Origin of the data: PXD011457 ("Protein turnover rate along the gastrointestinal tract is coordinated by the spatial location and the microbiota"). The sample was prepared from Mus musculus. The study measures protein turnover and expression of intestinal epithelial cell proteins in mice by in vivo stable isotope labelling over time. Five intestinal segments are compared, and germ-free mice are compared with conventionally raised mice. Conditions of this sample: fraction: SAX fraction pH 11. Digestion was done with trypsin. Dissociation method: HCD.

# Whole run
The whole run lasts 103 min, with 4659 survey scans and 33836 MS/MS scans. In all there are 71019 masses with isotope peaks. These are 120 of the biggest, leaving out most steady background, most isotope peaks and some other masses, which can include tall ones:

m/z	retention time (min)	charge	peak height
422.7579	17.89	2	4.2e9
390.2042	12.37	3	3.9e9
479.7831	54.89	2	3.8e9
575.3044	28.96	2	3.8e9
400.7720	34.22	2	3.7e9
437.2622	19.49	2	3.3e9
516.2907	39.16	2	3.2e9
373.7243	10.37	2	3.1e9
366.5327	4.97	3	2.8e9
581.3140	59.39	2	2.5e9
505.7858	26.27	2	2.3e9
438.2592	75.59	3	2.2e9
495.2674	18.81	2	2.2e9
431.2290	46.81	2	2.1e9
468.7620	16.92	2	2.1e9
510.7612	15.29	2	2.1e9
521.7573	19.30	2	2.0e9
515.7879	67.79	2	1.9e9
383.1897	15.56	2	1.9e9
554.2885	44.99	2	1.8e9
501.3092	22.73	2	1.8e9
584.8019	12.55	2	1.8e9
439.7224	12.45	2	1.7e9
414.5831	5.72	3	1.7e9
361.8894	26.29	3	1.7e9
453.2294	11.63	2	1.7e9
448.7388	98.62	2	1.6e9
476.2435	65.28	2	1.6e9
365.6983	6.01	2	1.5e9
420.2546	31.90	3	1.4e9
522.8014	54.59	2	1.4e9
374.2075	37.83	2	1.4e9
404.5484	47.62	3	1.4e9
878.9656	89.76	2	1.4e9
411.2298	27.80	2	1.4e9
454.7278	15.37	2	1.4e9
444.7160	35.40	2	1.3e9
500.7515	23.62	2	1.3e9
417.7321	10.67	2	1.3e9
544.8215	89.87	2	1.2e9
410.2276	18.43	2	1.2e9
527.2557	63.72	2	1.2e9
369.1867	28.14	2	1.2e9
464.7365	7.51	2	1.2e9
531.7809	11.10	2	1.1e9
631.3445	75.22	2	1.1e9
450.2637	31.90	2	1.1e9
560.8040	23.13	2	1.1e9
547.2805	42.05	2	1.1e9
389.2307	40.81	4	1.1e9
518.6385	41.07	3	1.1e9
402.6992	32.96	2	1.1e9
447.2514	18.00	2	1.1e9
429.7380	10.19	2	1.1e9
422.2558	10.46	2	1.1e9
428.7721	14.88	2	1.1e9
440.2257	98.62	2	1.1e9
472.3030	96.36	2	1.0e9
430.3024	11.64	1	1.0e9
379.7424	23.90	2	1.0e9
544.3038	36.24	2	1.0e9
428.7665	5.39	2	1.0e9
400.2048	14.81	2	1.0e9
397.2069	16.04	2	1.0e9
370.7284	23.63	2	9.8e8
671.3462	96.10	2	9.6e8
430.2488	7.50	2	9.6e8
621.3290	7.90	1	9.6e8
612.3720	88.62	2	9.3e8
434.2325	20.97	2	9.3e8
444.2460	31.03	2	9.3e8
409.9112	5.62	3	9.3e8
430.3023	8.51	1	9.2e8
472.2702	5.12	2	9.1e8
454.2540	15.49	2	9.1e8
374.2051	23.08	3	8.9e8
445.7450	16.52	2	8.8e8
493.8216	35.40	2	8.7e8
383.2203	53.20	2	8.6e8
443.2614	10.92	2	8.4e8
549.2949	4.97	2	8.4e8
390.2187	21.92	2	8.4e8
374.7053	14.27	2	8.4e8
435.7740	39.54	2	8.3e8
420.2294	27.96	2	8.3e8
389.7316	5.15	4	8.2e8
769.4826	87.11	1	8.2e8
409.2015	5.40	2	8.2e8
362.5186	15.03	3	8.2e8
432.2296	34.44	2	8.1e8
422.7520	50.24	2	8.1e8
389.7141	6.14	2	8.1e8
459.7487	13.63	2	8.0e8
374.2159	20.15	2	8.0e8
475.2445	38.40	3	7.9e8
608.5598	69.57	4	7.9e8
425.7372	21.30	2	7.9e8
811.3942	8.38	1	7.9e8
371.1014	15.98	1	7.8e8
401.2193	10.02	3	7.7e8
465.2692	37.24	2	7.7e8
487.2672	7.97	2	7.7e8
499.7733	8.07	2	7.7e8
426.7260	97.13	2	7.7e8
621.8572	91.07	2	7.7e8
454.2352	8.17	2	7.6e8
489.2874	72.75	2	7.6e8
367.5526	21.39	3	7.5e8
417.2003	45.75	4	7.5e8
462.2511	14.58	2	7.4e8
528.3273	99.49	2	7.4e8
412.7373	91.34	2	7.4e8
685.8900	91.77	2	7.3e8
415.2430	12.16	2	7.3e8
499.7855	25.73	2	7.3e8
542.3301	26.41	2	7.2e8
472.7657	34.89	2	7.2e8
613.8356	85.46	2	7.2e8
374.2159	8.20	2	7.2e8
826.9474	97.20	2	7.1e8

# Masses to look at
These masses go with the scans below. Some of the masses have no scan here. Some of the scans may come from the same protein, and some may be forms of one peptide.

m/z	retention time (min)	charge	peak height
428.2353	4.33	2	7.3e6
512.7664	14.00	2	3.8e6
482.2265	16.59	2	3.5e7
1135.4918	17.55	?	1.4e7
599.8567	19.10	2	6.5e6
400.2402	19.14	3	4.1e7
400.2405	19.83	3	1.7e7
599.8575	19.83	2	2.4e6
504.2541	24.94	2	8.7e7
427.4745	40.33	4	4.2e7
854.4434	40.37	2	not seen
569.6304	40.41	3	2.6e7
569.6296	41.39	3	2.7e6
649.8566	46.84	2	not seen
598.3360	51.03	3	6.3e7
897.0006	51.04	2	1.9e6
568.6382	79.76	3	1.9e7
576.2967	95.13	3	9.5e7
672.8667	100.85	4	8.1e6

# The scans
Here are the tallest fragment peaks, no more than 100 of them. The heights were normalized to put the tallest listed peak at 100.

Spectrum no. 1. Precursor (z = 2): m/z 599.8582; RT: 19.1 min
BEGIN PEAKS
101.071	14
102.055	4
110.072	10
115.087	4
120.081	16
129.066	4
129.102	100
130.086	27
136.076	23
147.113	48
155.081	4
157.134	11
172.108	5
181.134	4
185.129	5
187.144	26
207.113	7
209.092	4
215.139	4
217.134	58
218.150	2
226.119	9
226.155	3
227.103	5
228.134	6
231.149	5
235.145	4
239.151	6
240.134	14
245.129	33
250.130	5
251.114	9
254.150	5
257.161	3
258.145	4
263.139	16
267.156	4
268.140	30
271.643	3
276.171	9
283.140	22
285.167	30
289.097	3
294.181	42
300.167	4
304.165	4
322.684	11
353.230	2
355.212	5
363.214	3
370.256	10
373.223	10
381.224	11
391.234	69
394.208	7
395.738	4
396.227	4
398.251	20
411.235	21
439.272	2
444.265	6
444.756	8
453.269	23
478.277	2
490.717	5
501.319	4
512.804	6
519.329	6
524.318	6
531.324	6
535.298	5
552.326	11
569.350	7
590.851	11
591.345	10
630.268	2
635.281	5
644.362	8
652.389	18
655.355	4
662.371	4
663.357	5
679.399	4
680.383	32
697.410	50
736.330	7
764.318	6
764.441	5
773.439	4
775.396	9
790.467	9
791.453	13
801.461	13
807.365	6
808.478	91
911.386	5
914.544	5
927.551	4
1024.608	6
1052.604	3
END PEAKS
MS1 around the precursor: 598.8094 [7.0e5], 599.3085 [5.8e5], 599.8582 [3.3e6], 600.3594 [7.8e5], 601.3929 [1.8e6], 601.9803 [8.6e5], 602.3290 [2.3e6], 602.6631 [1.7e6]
Matches:
  QRLPGQKPFK: almost certain, 99%
Interpreted peaks: 101.071 (a1); 120.081 (Imm-F); 129.102 (y1-H2O); 130.086 (y1-NH3); 147.113 (y1); 155.081 (internal-PG); 217.134 (internal-PF-CO); 226.155 (internal-KP); 245.129 (internal-PF); 257.161 (internal-QK); 267.156 (b2-H2O); 268.140 (b2-NH3); 276.171 (y2-H2O); 283.140 (internal-PGQ); 285.167 (b2); 294.181 (y2); 370.256 (a3); 373.223 (y3-H2O); 381.224 (b3-NH3); 391.234 (y3); 395.738 (b7-H2O++); 396.227 (b7-NH3++); 398.251 (b3); 411.235 (internal-PGQK); 444.265 (b8-H2O++); 444.756 (b8-NH3++); 453.269 (b8++); 478.277 (b4-NH3); 501.319 (y4-H2O); 519.329 (y4); 535.298 (b5-NH3); 552.326 (b5); 590.851 (precursor-H2O++); 591.345 (precursor-NH3++); 652.389 (a6); 655.355 (internal-PGQKPF); 662.371 (b6-H2O); 663.357 (b6-NH3); 680.383 (b6); 790.467 (b7-H2O); 791.453 (b7-NH3); 801.461 (y7); 808.478 (b7); 914.544 (y8); 1024.608 (a9); 1052.604 (b9)

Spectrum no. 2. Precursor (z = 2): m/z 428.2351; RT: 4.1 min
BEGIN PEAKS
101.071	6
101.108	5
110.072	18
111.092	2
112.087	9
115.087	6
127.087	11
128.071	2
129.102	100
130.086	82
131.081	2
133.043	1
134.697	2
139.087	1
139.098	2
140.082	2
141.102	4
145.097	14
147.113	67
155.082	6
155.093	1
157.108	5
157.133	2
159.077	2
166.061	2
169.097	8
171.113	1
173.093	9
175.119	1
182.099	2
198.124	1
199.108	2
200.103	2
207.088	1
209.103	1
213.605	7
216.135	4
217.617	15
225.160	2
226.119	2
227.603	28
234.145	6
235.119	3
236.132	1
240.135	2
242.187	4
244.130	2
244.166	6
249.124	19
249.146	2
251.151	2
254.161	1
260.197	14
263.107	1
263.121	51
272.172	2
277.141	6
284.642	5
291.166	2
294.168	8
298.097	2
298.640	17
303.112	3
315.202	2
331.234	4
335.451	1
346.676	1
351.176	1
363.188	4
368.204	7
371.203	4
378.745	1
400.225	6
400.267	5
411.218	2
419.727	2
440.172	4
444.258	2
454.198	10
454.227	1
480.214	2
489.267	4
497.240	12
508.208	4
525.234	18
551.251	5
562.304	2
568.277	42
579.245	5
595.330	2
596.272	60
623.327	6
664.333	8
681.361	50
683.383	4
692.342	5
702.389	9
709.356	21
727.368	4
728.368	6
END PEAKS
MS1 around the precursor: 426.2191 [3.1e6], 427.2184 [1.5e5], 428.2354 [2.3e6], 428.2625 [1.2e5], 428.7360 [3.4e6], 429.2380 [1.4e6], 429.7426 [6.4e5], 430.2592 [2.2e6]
Matches:
  RHC[Carbamidomethyl]AALK: almost certain, 99%
Interpreted peaks: 101.108 (Imm-K); 110.072 (Imm-H); 112.087 (Imm-R-NH3); 129.102 (y1-H2O); 130.086 (y1-NH3); 133.043 (Imm-C(cam)); 147.113 (y1); 242.187 (y2-H2O); 260.197 (y2); 263.121 (b4++); 277.141 (b2-NH3); 294.168 (b2); 298.097 (internal-HC[Carbamidomethyl]); 298.640 (b5++); 303.112 (internal-C[Carbamidomethyl]AA); 331.234 (y3); 440.172 (internal-HC[Carbamidomethyl]AA); 454.198 (b3); 497.240 (a4); 508.208 (b4-NH3); 525.234 (b4); 562.304 (y5); 568.277 (a5); 579.245 (b5-NH3); 596.272 (b5); 681.361 (a6); 709.356 (b6)
Further peaks fit a co-eluting peptide: GPGRPTGSK [z=2] - 155.082 (b2); 234.145 (y2); 291.166 (y3); 368.204 (b4); 489.267 (y5); 623.327 (b7); 702.389 (y7)

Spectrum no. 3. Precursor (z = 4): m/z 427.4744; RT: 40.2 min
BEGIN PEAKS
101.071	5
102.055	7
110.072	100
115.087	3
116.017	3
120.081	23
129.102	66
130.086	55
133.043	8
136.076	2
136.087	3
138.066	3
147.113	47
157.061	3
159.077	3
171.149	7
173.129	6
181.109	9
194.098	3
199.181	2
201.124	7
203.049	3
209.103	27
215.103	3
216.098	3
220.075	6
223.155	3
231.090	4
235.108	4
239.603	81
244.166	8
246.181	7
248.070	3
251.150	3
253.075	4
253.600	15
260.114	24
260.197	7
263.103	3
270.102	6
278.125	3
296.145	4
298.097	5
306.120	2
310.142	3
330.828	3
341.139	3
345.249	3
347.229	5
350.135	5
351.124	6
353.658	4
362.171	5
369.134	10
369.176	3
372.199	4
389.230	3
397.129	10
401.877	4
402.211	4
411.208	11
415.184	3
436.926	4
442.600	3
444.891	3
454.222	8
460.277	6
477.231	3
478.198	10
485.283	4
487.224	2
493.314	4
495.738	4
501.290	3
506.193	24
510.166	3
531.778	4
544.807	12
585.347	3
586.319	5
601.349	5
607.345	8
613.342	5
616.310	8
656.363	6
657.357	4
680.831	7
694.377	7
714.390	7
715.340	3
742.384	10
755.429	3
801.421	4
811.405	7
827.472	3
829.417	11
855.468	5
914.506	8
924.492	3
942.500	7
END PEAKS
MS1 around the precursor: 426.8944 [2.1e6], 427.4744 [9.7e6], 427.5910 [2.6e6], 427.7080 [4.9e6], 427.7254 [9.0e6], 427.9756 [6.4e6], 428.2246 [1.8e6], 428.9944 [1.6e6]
Matches:
  HAC[Carbamidomethyl]HLSQRLQESLK: almost certain, 99%
Interpreted peaks: 101.071 (Imm-Q); 102.055 (Imm-E); 110.072 (Imm-H); 129.102 (y1-H2O); 130.086 (y1-NH3); 133.043 (Imm-C(cam)); 147.113 (y1); 173.129 (internal-LS-CO); 181.109 (a2); 201.124 (internal-LS); 209.103 (b2); 216.098 (internal-SQ); 223.155 (internal-HL-CO); 251.150 (internal-HL); 253.600 (b4++); 260.197 (y2); 270.102 (internal-C[Carbamidomethyl]H-CO); 298.097 (internal-C[Carbamidomethyl]H); 310.142 (b5++); 330.828 (b8+++); 341.139 (a3); 347.229 (y3); 351.124 (b3-H2O); 353.658 (b6++); 369.134 (b3); 372.199 (internal-SQR); 411.208 (b10+++); 454.222 (b11+++); 478.198 (a4); 485.283 (internal-LSQR); 487.224 (b8-NH3++); 495.738 (b8++); 501.290 (y8++); 506.193 (b4); 544.807 (y9++); 586.319 (y5-H2O); 601.349 (y10++); 616.310 (b10++); 680.831 (b11++); 715.340 (b12-H2O++)
Further peaks fit a co-eluting peptide: C[Carbamidomethyl]SFDVVK [z=2] - 246.181 (y2); 248.070 (b2); 345.249 (y3); 460.277 (y4); 510.166 (b4); 607.345 (y5); 694.377 (y6)

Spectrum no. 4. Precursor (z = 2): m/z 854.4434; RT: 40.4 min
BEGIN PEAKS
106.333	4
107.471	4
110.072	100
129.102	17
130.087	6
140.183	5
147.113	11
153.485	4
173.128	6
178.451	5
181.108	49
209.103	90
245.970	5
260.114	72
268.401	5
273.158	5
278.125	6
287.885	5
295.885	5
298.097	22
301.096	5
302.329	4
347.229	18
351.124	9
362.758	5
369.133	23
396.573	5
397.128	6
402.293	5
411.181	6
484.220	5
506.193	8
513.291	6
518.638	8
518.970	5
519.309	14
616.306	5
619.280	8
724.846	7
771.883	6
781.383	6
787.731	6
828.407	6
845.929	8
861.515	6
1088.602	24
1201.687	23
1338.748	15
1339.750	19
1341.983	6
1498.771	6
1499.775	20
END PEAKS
Matches:
  HAC[Carbamidomethyl]HLSQRLQESLK as its M+1 isotope: almost certain, 99%
Interpreted peaks: 110.072 (Imm-H); 129.102 (y1-H2O); 130.087 (y1-NH3); 147.113 (y1); 181.108 (a2); 209.103 (b2); 298.097 (internal-C[Carbamidomethyl]H); 347.229 (y3); 351.124 (b3-H2O); 369.133 (b3); 411.181 (internal-C[Carbamidomethyl]HL); 506.193 (b4); 616.306 (b10++); 619.280 (b5); 771.883 (b13-H2O++); 1088.602 (y9); 1201.687 (y10); 1338.748 (y11); 1339.750 (y11 13C); 1498.771 (y12); 1499.775 (y12 13C)

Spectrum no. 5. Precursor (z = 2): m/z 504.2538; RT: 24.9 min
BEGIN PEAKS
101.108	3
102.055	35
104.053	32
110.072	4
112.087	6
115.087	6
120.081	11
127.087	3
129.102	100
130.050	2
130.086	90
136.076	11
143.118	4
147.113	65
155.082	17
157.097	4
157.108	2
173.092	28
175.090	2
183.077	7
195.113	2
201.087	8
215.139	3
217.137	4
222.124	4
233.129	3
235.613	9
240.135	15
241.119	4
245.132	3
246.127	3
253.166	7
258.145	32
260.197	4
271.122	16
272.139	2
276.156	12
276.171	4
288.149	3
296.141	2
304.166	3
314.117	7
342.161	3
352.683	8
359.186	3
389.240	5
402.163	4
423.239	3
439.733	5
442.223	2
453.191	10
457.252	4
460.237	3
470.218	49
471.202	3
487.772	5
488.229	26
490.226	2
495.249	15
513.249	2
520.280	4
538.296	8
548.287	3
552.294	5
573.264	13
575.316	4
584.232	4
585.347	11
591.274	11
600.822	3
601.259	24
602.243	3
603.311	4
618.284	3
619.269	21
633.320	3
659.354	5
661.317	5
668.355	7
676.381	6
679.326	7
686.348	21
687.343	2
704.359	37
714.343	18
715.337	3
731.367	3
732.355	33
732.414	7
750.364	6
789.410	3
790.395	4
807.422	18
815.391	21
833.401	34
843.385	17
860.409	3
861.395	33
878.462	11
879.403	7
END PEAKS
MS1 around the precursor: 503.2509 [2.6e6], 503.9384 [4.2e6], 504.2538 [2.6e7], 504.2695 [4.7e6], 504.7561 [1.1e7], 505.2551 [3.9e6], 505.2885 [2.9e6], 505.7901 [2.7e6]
Matches:
  EAMRMLEK: almost certain, 99%
Interpreted peaks: 101.108 (Imm-K); 102.055 (a1); 104.053 (Imm-M); 112.087 (Imm-R-NH3); 129.102 (y1-H2O); 130.086 (y1-NH3); 147.113 (y1); 173.092 (a2); 183.077 (b2-H2O); 201.087 (b2); 217.137 (internal-ML-CO); 235.613 (b4-H2O++); 245.132 (internal-ML); 258.145 (y2-H2O); 276.156 (y2); 288.149 (internal-MR); 314.117 (b3-H2O); 359.186 (internal-AMR); 389.240 (y3); 439.733 (y7++); 460.237 (a4); 470.218 (b4-H2O); 471.202 (b4-NH3); 488.229 (b4); 490.226 (internal-AMRM); 495.249 (precursor-H2O++); 520.280 (y4); 591.274 (a5); 601.259 (b5-H2O); 602.243 (b5-NH3); 619.269 (b5); 659.354 (y5-NH3); 676.381 (y5); 704.359 (a6); 714.343 (b6-H2O); 732.355 (b6); 789.410 (y6-H2O); 790.395 (y6-NH3); 807.422 (y6); 833.401 (a7); 843.385 (b7-H2O); 861.395 (b7); 878.462 (y7)

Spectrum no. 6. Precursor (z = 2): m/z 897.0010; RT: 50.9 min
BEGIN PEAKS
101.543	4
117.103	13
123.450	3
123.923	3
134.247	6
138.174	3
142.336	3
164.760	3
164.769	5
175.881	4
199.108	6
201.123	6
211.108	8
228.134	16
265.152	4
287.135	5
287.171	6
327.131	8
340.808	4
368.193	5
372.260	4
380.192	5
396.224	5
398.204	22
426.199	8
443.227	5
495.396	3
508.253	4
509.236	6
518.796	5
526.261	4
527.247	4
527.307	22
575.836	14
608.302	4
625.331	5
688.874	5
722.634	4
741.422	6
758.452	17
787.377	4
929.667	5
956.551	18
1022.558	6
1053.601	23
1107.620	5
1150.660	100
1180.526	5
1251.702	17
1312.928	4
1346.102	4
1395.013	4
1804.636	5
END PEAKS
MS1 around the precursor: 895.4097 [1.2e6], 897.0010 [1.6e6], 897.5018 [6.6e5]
Matches:
  VQGTGVTPPPTPLGTRSK: highly likely, 90%
Interpreted peaks: 199.108 (internal-TP); 201.123 (internal-VT); 211.108 (b2-NH3); 228.134 (b2); 287.135 (internal-QGT); 368.193 (b4-H2O); 426.199 (b5-NH3); 443.227 (b5); 518.796 (y10-NH3++); 527.307 (y10++); 575.836 (y11++); 625.331 (b7-H2O); 741.422 (y7-NH3); 758.452 (y7); 956.551 (y9); 1053.601 (y10); 1150.660 (y11); 1251.702 (y12)

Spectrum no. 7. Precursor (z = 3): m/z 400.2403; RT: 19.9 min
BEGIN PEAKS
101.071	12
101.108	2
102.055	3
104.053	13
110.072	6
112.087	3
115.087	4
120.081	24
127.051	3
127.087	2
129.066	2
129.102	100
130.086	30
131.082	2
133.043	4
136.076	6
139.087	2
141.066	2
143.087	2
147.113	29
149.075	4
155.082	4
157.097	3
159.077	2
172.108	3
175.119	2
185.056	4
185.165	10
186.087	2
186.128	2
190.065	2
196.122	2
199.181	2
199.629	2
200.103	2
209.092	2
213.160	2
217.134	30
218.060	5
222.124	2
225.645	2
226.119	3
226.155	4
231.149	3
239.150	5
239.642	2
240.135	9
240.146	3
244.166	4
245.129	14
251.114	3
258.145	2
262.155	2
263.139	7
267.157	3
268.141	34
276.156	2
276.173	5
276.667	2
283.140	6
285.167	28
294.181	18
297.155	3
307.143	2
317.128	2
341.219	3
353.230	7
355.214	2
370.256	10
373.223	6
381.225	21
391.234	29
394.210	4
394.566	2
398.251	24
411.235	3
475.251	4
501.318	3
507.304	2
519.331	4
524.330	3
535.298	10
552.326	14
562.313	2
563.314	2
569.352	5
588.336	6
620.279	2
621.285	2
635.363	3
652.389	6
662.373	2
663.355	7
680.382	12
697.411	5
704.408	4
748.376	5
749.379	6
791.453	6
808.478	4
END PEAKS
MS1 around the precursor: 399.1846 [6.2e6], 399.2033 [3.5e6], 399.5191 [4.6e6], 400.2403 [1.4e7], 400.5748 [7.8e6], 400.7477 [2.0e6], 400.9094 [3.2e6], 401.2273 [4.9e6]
Same neutral mass as scan 1, at another charge. The peaks in common include that scan's b3, b5, b6, b7, y1, y2, y3 and y4.
Matches:
  QRLPGQKPFK: almost certain, 99%
Interpreted peaks: 101.071 (a1); 101.108 (Imm-K); 112.087 (Imm-R-NH3); 120.081 (Imm-F); 127.087 (internal-PG-CO); 129.102 (y1-H2O); 130.086 (y1-NH3); 143.087 (b2++); 147.113 (y1); 155.082 (internal-PG); 186.087 (internal-GQ); 196.122 (y3++); 199.629 (b3++); 217.134 (internal-PF-CO); 226.155 (internal-KP); 239.150 (b4-H2O++); 239.642 (b4-NH3++); 245.129 (internal-PF); 267.157 (b2-H2O); 268.141 (b2-NH3); 276.173 (y2-H2O); 276.667 (b5++); 283.140 (internal-PGQ); 285.167 (b2); 294.181 (y2); 370.256 (a3); 373.223 (y3-H2O); 381.225 (b3-NH3); 391.234 (y3); 394.566 (precursor-NH3+++); 398.251 (b3); 411.235 (internal-PGQK); 501.318 (y4-H2O); 519.331 (y4); 524.330 (a5); 535.298 (b5-NH3); 552.326 (b5); 652.389 (a6); 662.373 (b6-H2O); 663.355 (b6-NH3); 680.382 (b6); 704.408 (y6); 791.453 (b7-NH3); 808.478 (b7)

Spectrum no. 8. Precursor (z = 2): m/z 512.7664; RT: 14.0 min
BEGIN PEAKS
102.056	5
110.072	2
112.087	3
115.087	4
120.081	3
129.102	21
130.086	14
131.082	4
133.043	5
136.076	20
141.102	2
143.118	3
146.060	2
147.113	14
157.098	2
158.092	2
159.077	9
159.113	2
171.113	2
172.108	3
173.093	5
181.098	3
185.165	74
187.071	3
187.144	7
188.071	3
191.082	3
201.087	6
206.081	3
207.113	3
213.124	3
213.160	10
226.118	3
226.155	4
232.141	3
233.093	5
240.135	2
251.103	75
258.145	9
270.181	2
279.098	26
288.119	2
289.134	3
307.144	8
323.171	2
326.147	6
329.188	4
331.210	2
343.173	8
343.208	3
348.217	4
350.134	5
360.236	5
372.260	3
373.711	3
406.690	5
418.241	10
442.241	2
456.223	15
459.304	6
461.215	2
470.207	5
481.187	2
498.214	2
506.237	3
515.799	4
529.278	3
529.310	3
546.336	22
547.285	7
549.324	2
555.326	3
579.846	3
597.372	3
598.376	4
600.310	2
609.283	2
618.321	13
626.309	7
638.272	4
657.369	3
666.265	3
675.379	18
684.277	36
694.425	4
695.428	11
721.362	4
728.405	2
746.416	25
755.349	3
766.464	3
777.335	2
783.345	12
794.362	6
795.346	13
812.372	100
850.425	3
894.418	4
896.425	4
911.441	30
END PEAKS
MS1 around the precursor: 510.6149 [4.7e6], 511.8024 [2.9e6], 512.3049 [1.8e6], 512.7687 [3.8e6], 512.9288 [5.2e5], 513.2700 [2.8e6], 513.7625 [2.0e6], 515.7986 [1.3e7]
Matches:
  LVGERYC[Carbamidomethyl]K: almost certain, 99%
Interpreted peaks: 102.056 (Imm-E); 112.087 (Imm-R-NH3); 129.102 (y1-H2O); 130.086 (y1-NH3); 133.043 (Imm-C(cam)); 136.076 (Imm-Y); 147.113 (y1); 185.165 (a2); 213.160 (b2); 270.181 (b3); 289.134 (y2-H2O); 307.144 (y2); 343.173 (internal-GER); 406.690 (y6++); 442.241 (internal-VGER); 456.223 (y7++); 470.207 (y3); 506.237 (internal-GERY); 555.326 (b5); 609.283 (y4-NH3); 626.309 (y4); 755.349 (y5); 794.362 (y6-H2O); 795.346 (y6-NH3); 812.372 (y6); 894.418 (y7-NH3); 911.441 (y7)

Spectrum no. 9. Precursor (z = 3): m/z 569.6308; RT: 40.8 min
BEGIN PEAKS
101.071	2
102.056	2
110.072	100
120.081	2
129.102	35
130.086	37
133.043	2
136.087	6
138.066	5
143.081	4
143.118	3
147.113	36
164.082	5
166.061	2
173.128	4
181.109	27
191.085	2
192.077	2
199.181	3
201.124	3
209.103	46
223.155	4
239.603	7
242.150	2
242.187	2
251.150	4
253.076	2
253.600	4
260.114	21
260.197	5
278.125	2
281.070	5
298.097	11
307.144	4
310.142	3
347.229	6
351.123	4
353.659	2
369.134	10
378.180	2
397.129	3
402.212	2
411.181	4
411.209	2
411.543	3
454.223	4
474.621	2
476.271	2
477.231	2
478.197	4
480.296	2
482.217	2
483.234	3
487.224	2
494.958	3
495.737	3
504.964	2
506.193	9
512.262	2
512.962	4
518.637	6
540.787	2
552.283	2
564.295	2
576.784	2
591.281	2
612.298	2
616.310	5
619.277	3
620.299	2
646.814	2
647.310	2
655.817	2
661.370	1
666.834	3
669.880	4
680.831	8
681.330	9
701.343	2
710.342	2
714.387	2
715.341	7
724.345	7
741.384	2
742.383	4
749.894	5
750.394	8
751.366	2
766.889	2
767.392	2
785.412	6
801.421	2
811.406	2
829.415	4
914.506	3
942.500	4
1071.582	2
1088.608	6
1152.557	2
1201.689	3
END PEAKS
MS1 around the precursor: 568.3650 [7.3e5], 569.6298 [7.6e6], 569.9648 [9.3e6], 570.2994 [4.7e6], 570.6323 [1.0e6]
Same neutral mass as scan 3, at another charge. Shared peaks include scan 3's b5++, b6++, b8++, b10++, b11++, y1, y2 and y3.
Matches:
  HAC[Carbamidomethyl]HLSQRLQESLK: almost certain, 99%
Interpreted peaks: 101.071 (Imm-Q); 102.056 (Imm-E); 110.072 (Imm-H); 129.102 (y1-H2O); 130.086 (y1-NH3); 133.043 (Imm-C(cam)); 147.113 (y1); 173.128 (internal-LS-CO); 181.109 (a2); 201.124 (internal-LS); 209.103 (b2); 223.155 (internal-HL-CO); 242.150 (internal-LQ); 242.187 (y2-H2O); 251.150 (internal-HL); 253.600 (b4++); 260.197 (y2); 298.097 (internal-C[Carbamidomethyl]H); 310.142 (b5++); 347.229 (y3); 351.123 (b3-H2O); 353.659 (b6++); 369.134 (b3); 411.181 (internal-C[Carbamidomethyl]HL); 476.271 (y4); 478.197 (a4); 482.217 (internal-AC[Carbamidomethyl]HL); 487.224 (b8-NH3++); 495.737 (b8++); 506.193 (b4); 552.283 (b9++); 591.281 (a5); 616.310 (b10++); 619.277 (b5); 661.370 (y11-NH3++); 669.880 (y11++); 680.831 (b11++); 681.330 (b11++ 13C); 715.341 (b12-H2O++); 724.345 (b12++); 741.384 (y12-NH3++); 749.894 (y12++); 750.394 (y12++ 13C); 785.412 (y13++); 1071.582 (y9-NH3); 1088.608 (y9); 1201.689 (y10)

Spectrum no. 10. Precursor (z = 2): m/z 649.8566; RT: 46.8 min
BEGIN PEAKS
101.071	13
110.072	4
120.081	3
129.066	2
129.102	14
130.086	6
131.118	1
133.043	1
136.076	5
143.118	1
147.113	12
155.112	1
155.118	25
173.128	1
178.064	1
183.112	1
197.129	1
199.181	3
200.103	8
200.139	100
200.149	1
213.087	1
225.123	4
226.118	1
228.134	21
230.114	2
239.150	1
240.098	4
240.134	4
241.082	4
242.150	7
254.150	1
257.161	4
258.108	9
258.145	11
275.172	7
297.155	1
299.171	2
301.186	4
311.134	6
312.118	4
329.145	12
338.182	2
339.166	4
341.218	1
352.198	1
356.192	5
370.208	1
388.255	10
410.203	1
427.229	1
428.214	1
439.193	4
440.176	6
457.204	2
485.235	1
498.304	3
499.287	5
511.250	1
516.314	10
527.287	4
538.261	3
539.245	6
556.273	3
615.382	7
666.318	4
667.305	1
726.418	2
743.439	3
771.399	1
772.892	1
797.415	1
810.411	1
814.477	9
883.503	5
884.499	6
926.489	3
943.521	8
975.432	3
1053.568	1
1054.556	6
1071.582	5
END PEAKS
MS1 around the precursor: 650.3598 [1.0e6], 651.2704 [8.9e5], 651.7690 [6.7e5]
Matches:
  [Carbamidomethyl]-GIQEAQVQLQK: about even, 40%
Interpreted peaks: 101.071 (Imm-Q); 129.102 (y1-H2O); 130.086 (y1-NH3); 147.113 (y1); 200.103 (internal-AQ); 200.139 (a2); 228.134 (b2); 230.114 (internal-QE-CO); 240.098 (internal-QE-H2O); 242.150 (internal-IQ); 257.161 (y2-H2O); 258.108 (internal-QE); 258.145 (y2-NH3); 275.172 (y2); 299.171 (internal-AQV); 311.134 (internal-QEA-H2O); 329.145 (internal-QEA); 338.182 (b3-H2O); 339.166 (b3-NH3); 341.218 (internal-VQL); 356.192 (b3); 370.208 (internal-QLQ); 388.255 (y3); 427.229 (internal-AQVQ); 428.214 (internal-EAQV); 457.204 (internal-QEAQ); 485.235 (b4); 498.304 (y4-H2O); 499.287 (y4-NH3); 516.314 (y4); 527.287 (y9-H2O++); 538.261 (b5-H2O); 539.245 (b5-NH3); 556.273 (b5); 615.382 (y5); 666.318 (b6-H2O); 667.305 (b6-NH3); 726.418 (y6-NH3); 743.439 (y6); 814.477 (y7); 926.489 (y8-NH3); 943.521 (y8); 1053.568 (y9-H2O); 1054.556 (y9-NH3); 1071.582 (y9)

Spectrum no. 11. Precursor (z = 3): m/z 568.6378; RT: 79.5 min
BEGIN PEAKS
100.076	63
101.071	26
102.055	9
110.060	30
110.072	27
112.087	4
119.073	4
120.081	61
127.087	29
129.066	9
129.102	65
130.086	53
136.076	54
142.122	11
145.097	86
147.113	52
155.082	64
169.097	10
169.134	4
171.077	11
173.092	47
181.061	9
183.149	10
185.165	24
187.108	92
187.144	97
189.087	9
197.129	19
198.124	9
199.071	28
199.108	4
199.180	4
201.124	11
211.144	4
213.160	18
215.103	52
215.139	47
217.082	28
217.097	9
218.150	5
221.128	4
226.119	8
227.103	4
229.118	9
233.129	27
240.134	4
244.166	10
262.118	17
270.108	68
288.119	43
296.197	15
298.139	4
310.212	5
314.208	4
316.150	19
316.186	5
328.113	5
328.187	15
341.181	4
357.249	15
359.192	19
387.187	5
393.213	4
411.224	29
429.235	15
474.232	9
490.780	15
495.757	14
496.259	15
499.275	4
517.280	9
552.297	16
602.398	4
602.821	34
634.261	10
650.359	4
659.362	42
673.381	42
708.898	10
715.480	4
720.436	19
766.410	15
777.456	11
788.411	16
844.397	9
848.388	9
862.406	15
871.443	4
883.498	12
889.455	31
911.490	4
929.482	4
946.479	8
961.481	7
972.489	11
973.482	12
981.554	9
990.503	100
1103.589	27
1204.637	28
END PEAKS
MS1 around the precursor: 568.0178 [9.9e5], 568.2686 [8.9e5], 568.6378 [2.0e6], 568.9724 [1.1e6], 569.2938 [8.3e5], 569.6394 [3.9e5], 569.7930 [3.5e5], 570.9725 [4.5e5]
Matches:
  ATDVLTITTDRC[Carbamidomethyl]PLK: almost certain, 99%
Interpreted peaks: 112.087 (Imm-R-NH3); 129.102 (y1-H2O); 130.086 (y1-NH3); 145.097 (a2); 147.113 (y1); 155.082 (b2-H2O); 173.092 (b2); 270.108 (b3-H2O); 288.119 (b3); 296.197 (internal-VLT-H2O); 298.139 (internal-TDV-H2O); 314.208 (internal-VLT); 316.150 (internal-TDV); 316.186 (internal-TIT); 328.187 (internal-DVL); 357.249 (y3); 359.192 (a4); 387.187 (b4); 429.235 (internal-TDVL); 474.232 (internal-TTDR); 495.757 (y8++); 496.259 (y8++ 13C); 517.280 (y4); 552.297 (y9++); 602.821 (y10++); 650.359 (y11-H2O++); 659.362 (y11++); 673.381 (y5); 708.898 (y12++); 766.410 (y13++); 788.411 (y6); 871.443 (y7-H2O); 889.455 (y7); 972.489 (y8-H2O); 973.482 (y8-NH3); 990.503 (y8); 1103.589 (y9); 1204.637 (y10)

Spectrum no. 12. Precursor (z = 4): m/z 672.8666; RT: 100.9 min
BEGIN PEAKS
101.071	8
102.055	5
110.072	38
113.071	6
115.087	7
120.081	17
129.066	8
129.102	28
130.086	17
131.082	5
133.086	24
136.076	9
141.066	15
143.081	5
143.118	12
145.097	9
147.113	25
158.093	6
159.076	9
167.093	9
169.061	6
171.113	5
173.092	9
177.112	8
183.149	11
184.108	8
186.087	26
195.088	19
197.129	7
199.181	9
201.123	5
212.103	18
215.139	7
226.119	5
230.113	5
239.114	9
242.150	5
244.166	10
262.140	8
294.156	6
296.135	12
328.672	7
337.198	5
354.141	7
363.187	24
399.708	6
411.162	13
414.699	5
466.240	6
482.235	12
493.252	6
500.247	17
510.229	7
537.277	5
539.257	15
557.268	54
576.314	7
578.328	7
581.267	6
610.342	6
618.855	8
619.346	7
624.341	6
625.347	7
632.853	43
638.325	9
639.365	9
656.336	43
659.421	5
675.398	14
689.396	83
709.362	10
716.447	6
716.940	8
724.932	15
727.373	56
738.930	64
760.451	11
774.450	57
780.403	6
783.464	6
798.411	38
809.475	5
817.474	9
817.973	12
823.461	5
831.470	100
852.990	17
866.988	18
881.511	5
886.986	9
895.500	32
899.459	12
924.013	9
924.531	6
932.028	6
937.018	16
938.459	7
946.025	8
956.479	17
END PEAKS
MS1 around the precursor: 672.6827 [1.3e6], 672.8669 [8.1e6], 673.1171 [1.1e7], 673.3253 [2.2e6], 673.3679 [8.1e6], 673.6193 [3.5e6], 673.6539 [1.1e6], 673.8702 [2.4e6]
Matches:
  DDVERGRLPLLLVANAGTAAVGHTDK: almost certain, 99%
Interpreted peaks: 101.071 (internal-AG-CO); 102.055 (Imm-E); 110.072 (Imm-H); 115.087 (internal-AA-CO); 129.066 (internal-AG); 129.102 (y1-H2O); 130.086 (y1-NH3); 131.082 (internal-GT-CO); 141.066 (internal-GT-H2O); 143.081 (internal-AA); 143.118 (internal-VA-CO); 147.113 (y1); 158.093 (internal-AN-CO); 159.076 (internal-GT); 167.093 (internal-GH-CO); 171.113 (internal-VA); 173.092 (y3-H2O++); 186.087 (internal-AN); 195.088 (internal-GH); 212.103 (internal-AGT-H2O); 230.113 (internal-AGT); 239.114 (internal-HT); 242.150 (internal-AAV); 262.140 (y2); 294.156 (internal-VGH); 296.135 (internal-GHT); 328.672 (y6++); 354.141 (internal-HTD); 363.187 (y3); 399.708 (y8++); 411.162 (internal-GHTD); 414.699 (b7++); 482.235 (y4-H2O); 500.247 (y4); 539.257 (y5-H2O); 557.268 (y5); 576.314 (b10++); 578.328 (b16+++); 624.341 (b11-NH3++); 632.853 (b11++); 638.325 (y6-H2O); 656.336 (y6); 689.396 (b12++); 709.362 (y7-H2O); 727.373 (y7); 738.930 (b13++); 774.450 (b14++); 780.403 (y8-H2O); 798.411 (y8); 831.470 (b15++); 866.988 (b16++); 886.986 (b17-NH3++); 895.500 (b17++); 899.459 (y9); 937.018 (b18-H2O++); 946.025 (b18++); 956.479 (y10)

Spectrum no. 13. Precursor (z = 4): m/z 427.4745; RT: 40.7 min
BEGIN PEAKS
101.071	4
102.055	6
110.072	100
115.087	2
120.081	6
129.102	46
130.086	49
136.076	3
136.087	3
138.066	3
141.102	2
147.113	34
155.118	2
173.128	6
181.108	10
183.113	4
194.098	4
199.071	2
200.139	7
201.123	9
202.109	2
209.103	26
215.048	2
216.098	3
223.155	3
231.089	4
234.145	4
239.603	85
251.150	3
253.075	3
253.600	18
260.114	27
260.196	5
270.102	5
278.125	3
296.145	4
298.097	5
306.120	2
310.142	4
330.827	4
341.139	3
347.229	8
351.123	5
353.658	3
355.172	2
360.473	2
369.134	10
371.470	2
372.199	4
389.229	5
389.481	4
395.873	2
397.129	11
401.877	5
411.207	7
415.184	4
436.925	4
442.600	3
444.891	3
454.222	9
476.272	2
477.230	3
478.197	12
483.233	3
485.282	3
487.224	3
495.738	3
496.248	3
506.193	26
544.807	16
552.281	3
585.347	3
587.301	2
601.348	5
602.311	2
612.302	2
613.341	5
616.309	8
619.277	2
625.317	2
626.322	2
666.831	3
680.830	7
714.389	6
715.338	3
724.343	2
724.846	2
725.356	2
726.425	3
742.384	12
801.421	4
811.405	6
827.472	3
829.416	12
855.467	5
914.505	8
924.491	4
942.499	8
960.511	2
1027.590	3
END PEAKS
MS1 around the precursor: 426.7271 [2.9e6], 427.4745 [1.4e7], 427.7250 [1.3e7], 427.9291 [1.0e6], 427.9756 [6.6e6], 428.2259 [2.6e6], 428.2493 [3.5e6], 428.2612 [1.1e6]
The same precursor as scan 3. Shared peaks include scan 3's b10+++, b11++, b11+++, y1, y2, y3, y9++ and y10++.
Matches:
  HAC[Carbamidomethyl]HLSQRLQESLK: almost certain, 99%
Interpreted peaks: 101.071 (Imm-Q); 102.055 (Imm-E); 110.072 (Imm-H); 129.102 (y1-H2O); 130.086 (y1-NH3); 147.113 (y1); 173.128 (internal-LS-CO); 181.108 (a2); 183.113 (internal-LS-H2O); 201.123 (internal-LS); 209.103 (b2); 216.098 (internal-SQ); 223.155 (internal-HL-CO); 251.150 (internal-HL); 253.600 (b4++); 260.196 (y2); 270.102 (internal-C[Carbamidomethyl]H-CO); 298.097 (internal-C[Carbamidomethyl]H); 310.142 (b5++); 330.827 (b8+++); 341.139 (a3); 347.229 (y3); 351.123 (b3-H2O); 353.658 (b6++); 369.134 (b3); 372.199 (internal-SQR); 411.207 (b10+++); 454.222 (b11+++); 476.272 (y4); 478.197 (a4); 483.233 (b12+++); 485.282 (internal-LSQR); 487.224 (b8-NH3++); 495.738 (b8++); 506.193 (b4); 544.807 (y9++); 552.281 (b9++); 587.301 (y5-NH3); 601.348 (y10++); 616.309 (b10++); 619.277 (b5); 680.830 (b11++); 715.338 (b12-H2O++); 724.343 (b12++); 724.846 (b12++ 13C)

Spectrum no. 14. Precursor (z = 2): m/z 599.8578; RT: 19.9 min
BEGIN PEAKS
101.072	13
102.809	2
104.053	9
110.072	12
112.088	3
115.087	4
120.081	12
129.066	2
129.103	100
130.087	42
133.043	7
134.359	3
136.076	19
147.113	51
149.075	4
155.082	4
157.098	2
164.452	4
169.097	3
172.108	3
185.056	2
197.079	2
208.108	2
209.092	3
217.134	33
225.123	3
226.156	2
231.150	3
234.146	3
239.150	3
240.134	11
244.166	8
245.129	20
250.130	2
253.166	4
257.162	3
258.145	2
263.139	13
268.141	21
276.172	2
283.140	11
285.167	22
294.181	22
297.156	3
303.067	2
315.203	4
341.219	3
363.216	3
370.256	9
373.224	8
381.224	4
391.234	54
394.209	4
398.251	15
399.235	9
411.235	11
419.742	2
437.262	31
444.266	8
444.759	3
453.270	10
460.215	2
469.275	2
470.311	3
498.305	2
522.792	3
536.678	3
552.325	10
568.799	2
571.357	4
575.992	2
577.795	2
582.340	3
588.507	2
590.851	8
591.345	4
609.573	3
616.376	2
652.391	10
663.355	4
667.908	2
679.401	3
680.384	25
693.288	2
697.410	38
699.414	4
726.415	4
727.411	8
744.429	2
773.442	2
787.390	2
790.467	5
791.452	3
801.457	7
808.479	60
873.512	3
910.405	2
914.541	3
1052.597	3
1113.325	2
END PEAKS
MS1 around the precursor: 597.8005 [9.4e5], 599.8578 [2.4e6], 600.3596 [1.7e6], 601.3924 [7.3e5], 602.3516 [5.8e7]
The same precursor as scan 1. Recurring here: that scan's b7, b8++, b9, y1, y2, y3, y7 and y8.
Matches:
  QRLPGQKPFK: almost certain, 99%
Interpreted peaks: 101.072 (a1); 112.088 (Imm-R-NH3); 120.081 (Imm-F); 129.103 (y1-H2O); 130.087 (y1-NH3); 147.113 (y1); 155.082 (internal-PG); 217.134 (internal-PF-CO); 226.156 (internal-KP); 245.129 (internal-PF); 257.162 (internal-QK); 268.141 (b2-NH3); 276.172 (y2-H2O); 283.140 (internal-PGQ); 285.167 (b2); 294.181 (y2); 370.256 (a3); 373.224 (y3-H2O); 381.224 (b3-NH3); 391.234 (y3); 398.251 (b3); 411.235 (internal-PGQK); 444.266 (b8-H2O++); 444.759 (b8-NH3++); 453.270 (b8++); 552.325 (b5); 590.851 (precursor-H2O++); 591.345 (precursor-NH3++); 652.391 (a6); 663.355 (b6-NH3); 680.384 (b6); 790.467 (b7-H2O); 791.452 (b7-NH3); 801.457 (y7); 808.479 (b7); 914.541 (y8); 1052.597 (b9)

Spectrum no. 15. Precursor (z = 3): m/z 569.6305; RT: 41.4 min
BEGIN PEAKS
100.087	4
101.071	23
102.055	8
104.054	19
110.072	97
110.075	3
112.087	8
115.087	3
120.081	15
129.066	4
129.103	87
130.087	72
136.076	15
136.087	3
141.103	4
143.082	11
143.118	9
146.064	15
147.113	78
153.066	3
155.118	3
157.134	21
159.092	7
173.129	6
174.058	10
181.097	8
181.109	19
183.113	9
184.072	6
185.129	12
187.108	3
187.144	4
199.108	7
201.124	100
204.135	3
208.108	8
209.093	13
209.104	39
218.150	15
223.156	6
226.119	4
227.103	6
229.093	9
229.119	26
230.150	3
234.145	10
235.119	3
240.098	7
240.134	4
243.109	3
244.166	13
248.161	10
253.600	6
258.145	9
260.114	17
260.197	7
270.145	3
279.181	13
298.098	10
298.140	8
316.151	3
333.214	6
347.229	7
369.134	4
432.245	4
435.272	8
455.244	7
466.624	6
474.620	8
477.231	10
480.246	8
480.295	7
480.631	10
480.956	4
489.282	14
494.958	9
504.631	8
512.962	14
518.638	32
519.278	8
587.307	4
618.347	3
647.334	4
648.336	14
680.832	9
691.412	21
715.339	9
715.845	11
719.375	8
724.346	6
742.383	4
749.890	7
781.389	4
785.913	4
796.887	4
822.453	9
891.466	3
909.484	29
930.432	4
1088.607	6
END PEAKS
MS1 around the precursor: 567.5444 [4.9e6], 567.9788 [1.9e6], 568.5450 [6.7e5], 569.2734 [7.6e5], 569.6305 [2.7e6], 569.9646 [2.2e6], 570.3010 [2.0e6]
The same neutral mass as scan 13, at another charge. Recurring here: that scan's b2, b3, b4++, b11++, b12++, y1, y2 and y3.
Matches:
  HAC[Carbamidomethyl]HLSQRLQESLK: almost certain, 99%
Interpreted peaks: 101.071 (Imm-Q); 102.055 (Imm-E); 110.072 (Imm-H); 112.087 (Imm-R-NH3); 129.103 (y1-H2O); 130.087 (y1-NH3); 147.113 (y1); 181.109 (a2); 209.104 (b2); 253.600 (b4++); 260.197 (y2); 347.229 (y3); 369.134 (b3); 587.307 (y5-NH3); 680.832 (b11++); 715.339 (b12-H2O++); 715.845 (b12-H2O++ 13C); 724.346 (b12++); 749.890 (y12++); 1088.607 (y9)
Further peaks fit a co-eluting peptide: DLSMSTRSLK [z=2] - 229.119 (b2); 316.151 (b3); 691.412 (y6); 822.453 (y7); 909.484 (y8)

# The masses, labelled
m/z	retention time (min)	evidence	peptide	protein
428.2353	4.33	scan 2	RHC[Carbamidomethyl]AALK	Mrps35
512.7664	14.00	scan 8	LVGERYC[Carbamidomethyl]K	Mrps35
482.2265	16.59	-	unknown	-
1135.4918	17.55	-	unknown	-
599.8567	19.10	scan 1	QRLPGQKPFK	Pdxdc1
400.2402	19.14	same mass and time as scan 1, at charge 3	QRLPGQKPFK	Pdxdc1
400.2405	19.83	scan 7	QRLPGQKPFK	Pdxdc1
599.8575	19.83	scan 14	QRLPGQKPFK	Pdxdc1
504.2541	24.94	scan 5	EAMRMLEK	Pdxdc1
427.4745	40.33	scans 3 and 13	HAC[Carbamidomethyl]HLSQRLQESLK	Pdxdc1
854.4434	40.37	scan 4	HAC[Carbamidomethyl]HLSQRLQESLK as its M+1 isotope	Pdxdc1
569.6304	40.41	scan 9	HAC[Carbamidomethyl]HLSQRLQESLK	Pdxdc1
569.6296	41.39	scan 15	HAC[Carbamidomethyl]HLSQRLQESLK	Pdxdc1
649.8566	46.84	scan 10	[Carbamidomethyl]-GIQEAQVQLQK (only a guess)	Pdxdc1, if the peptide is right
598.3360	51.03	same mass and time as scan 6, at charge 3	VQGTGVTPPPTPLGTRSK	Pdxdc1
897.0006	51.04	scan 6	VQGTGVTPPPTPLGTRSK	Pdxdc1
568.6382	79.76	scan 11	ATDVLTITTDRC[Carbamidomethyl]PLK	Mrps35
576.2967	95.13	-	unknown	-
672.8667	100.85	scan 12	DDVERGRLPLLLVANAGTAAVGHTDK	Pdxdc1

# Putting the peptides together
- Scans 1, 3, 4, 5, 6, 7, 9, 12, 13, 14 and 15: 5 peptides of Pyridoxal-dependent decarboxylase domain-containing protein 1 (Pdxdc1, Q99K01). These scans cover residues 22-29, 227-252, 359-372 and 681-708 of its 787 residues. Scan 10 may belong here too.
- Scans 2, 8 and 11: 3 peptides of Small ribosomal subunit protein mS35 (Mrps35, Q8BJZ4). These scans cover residues 118-124 and 190-212 of its 320 residues.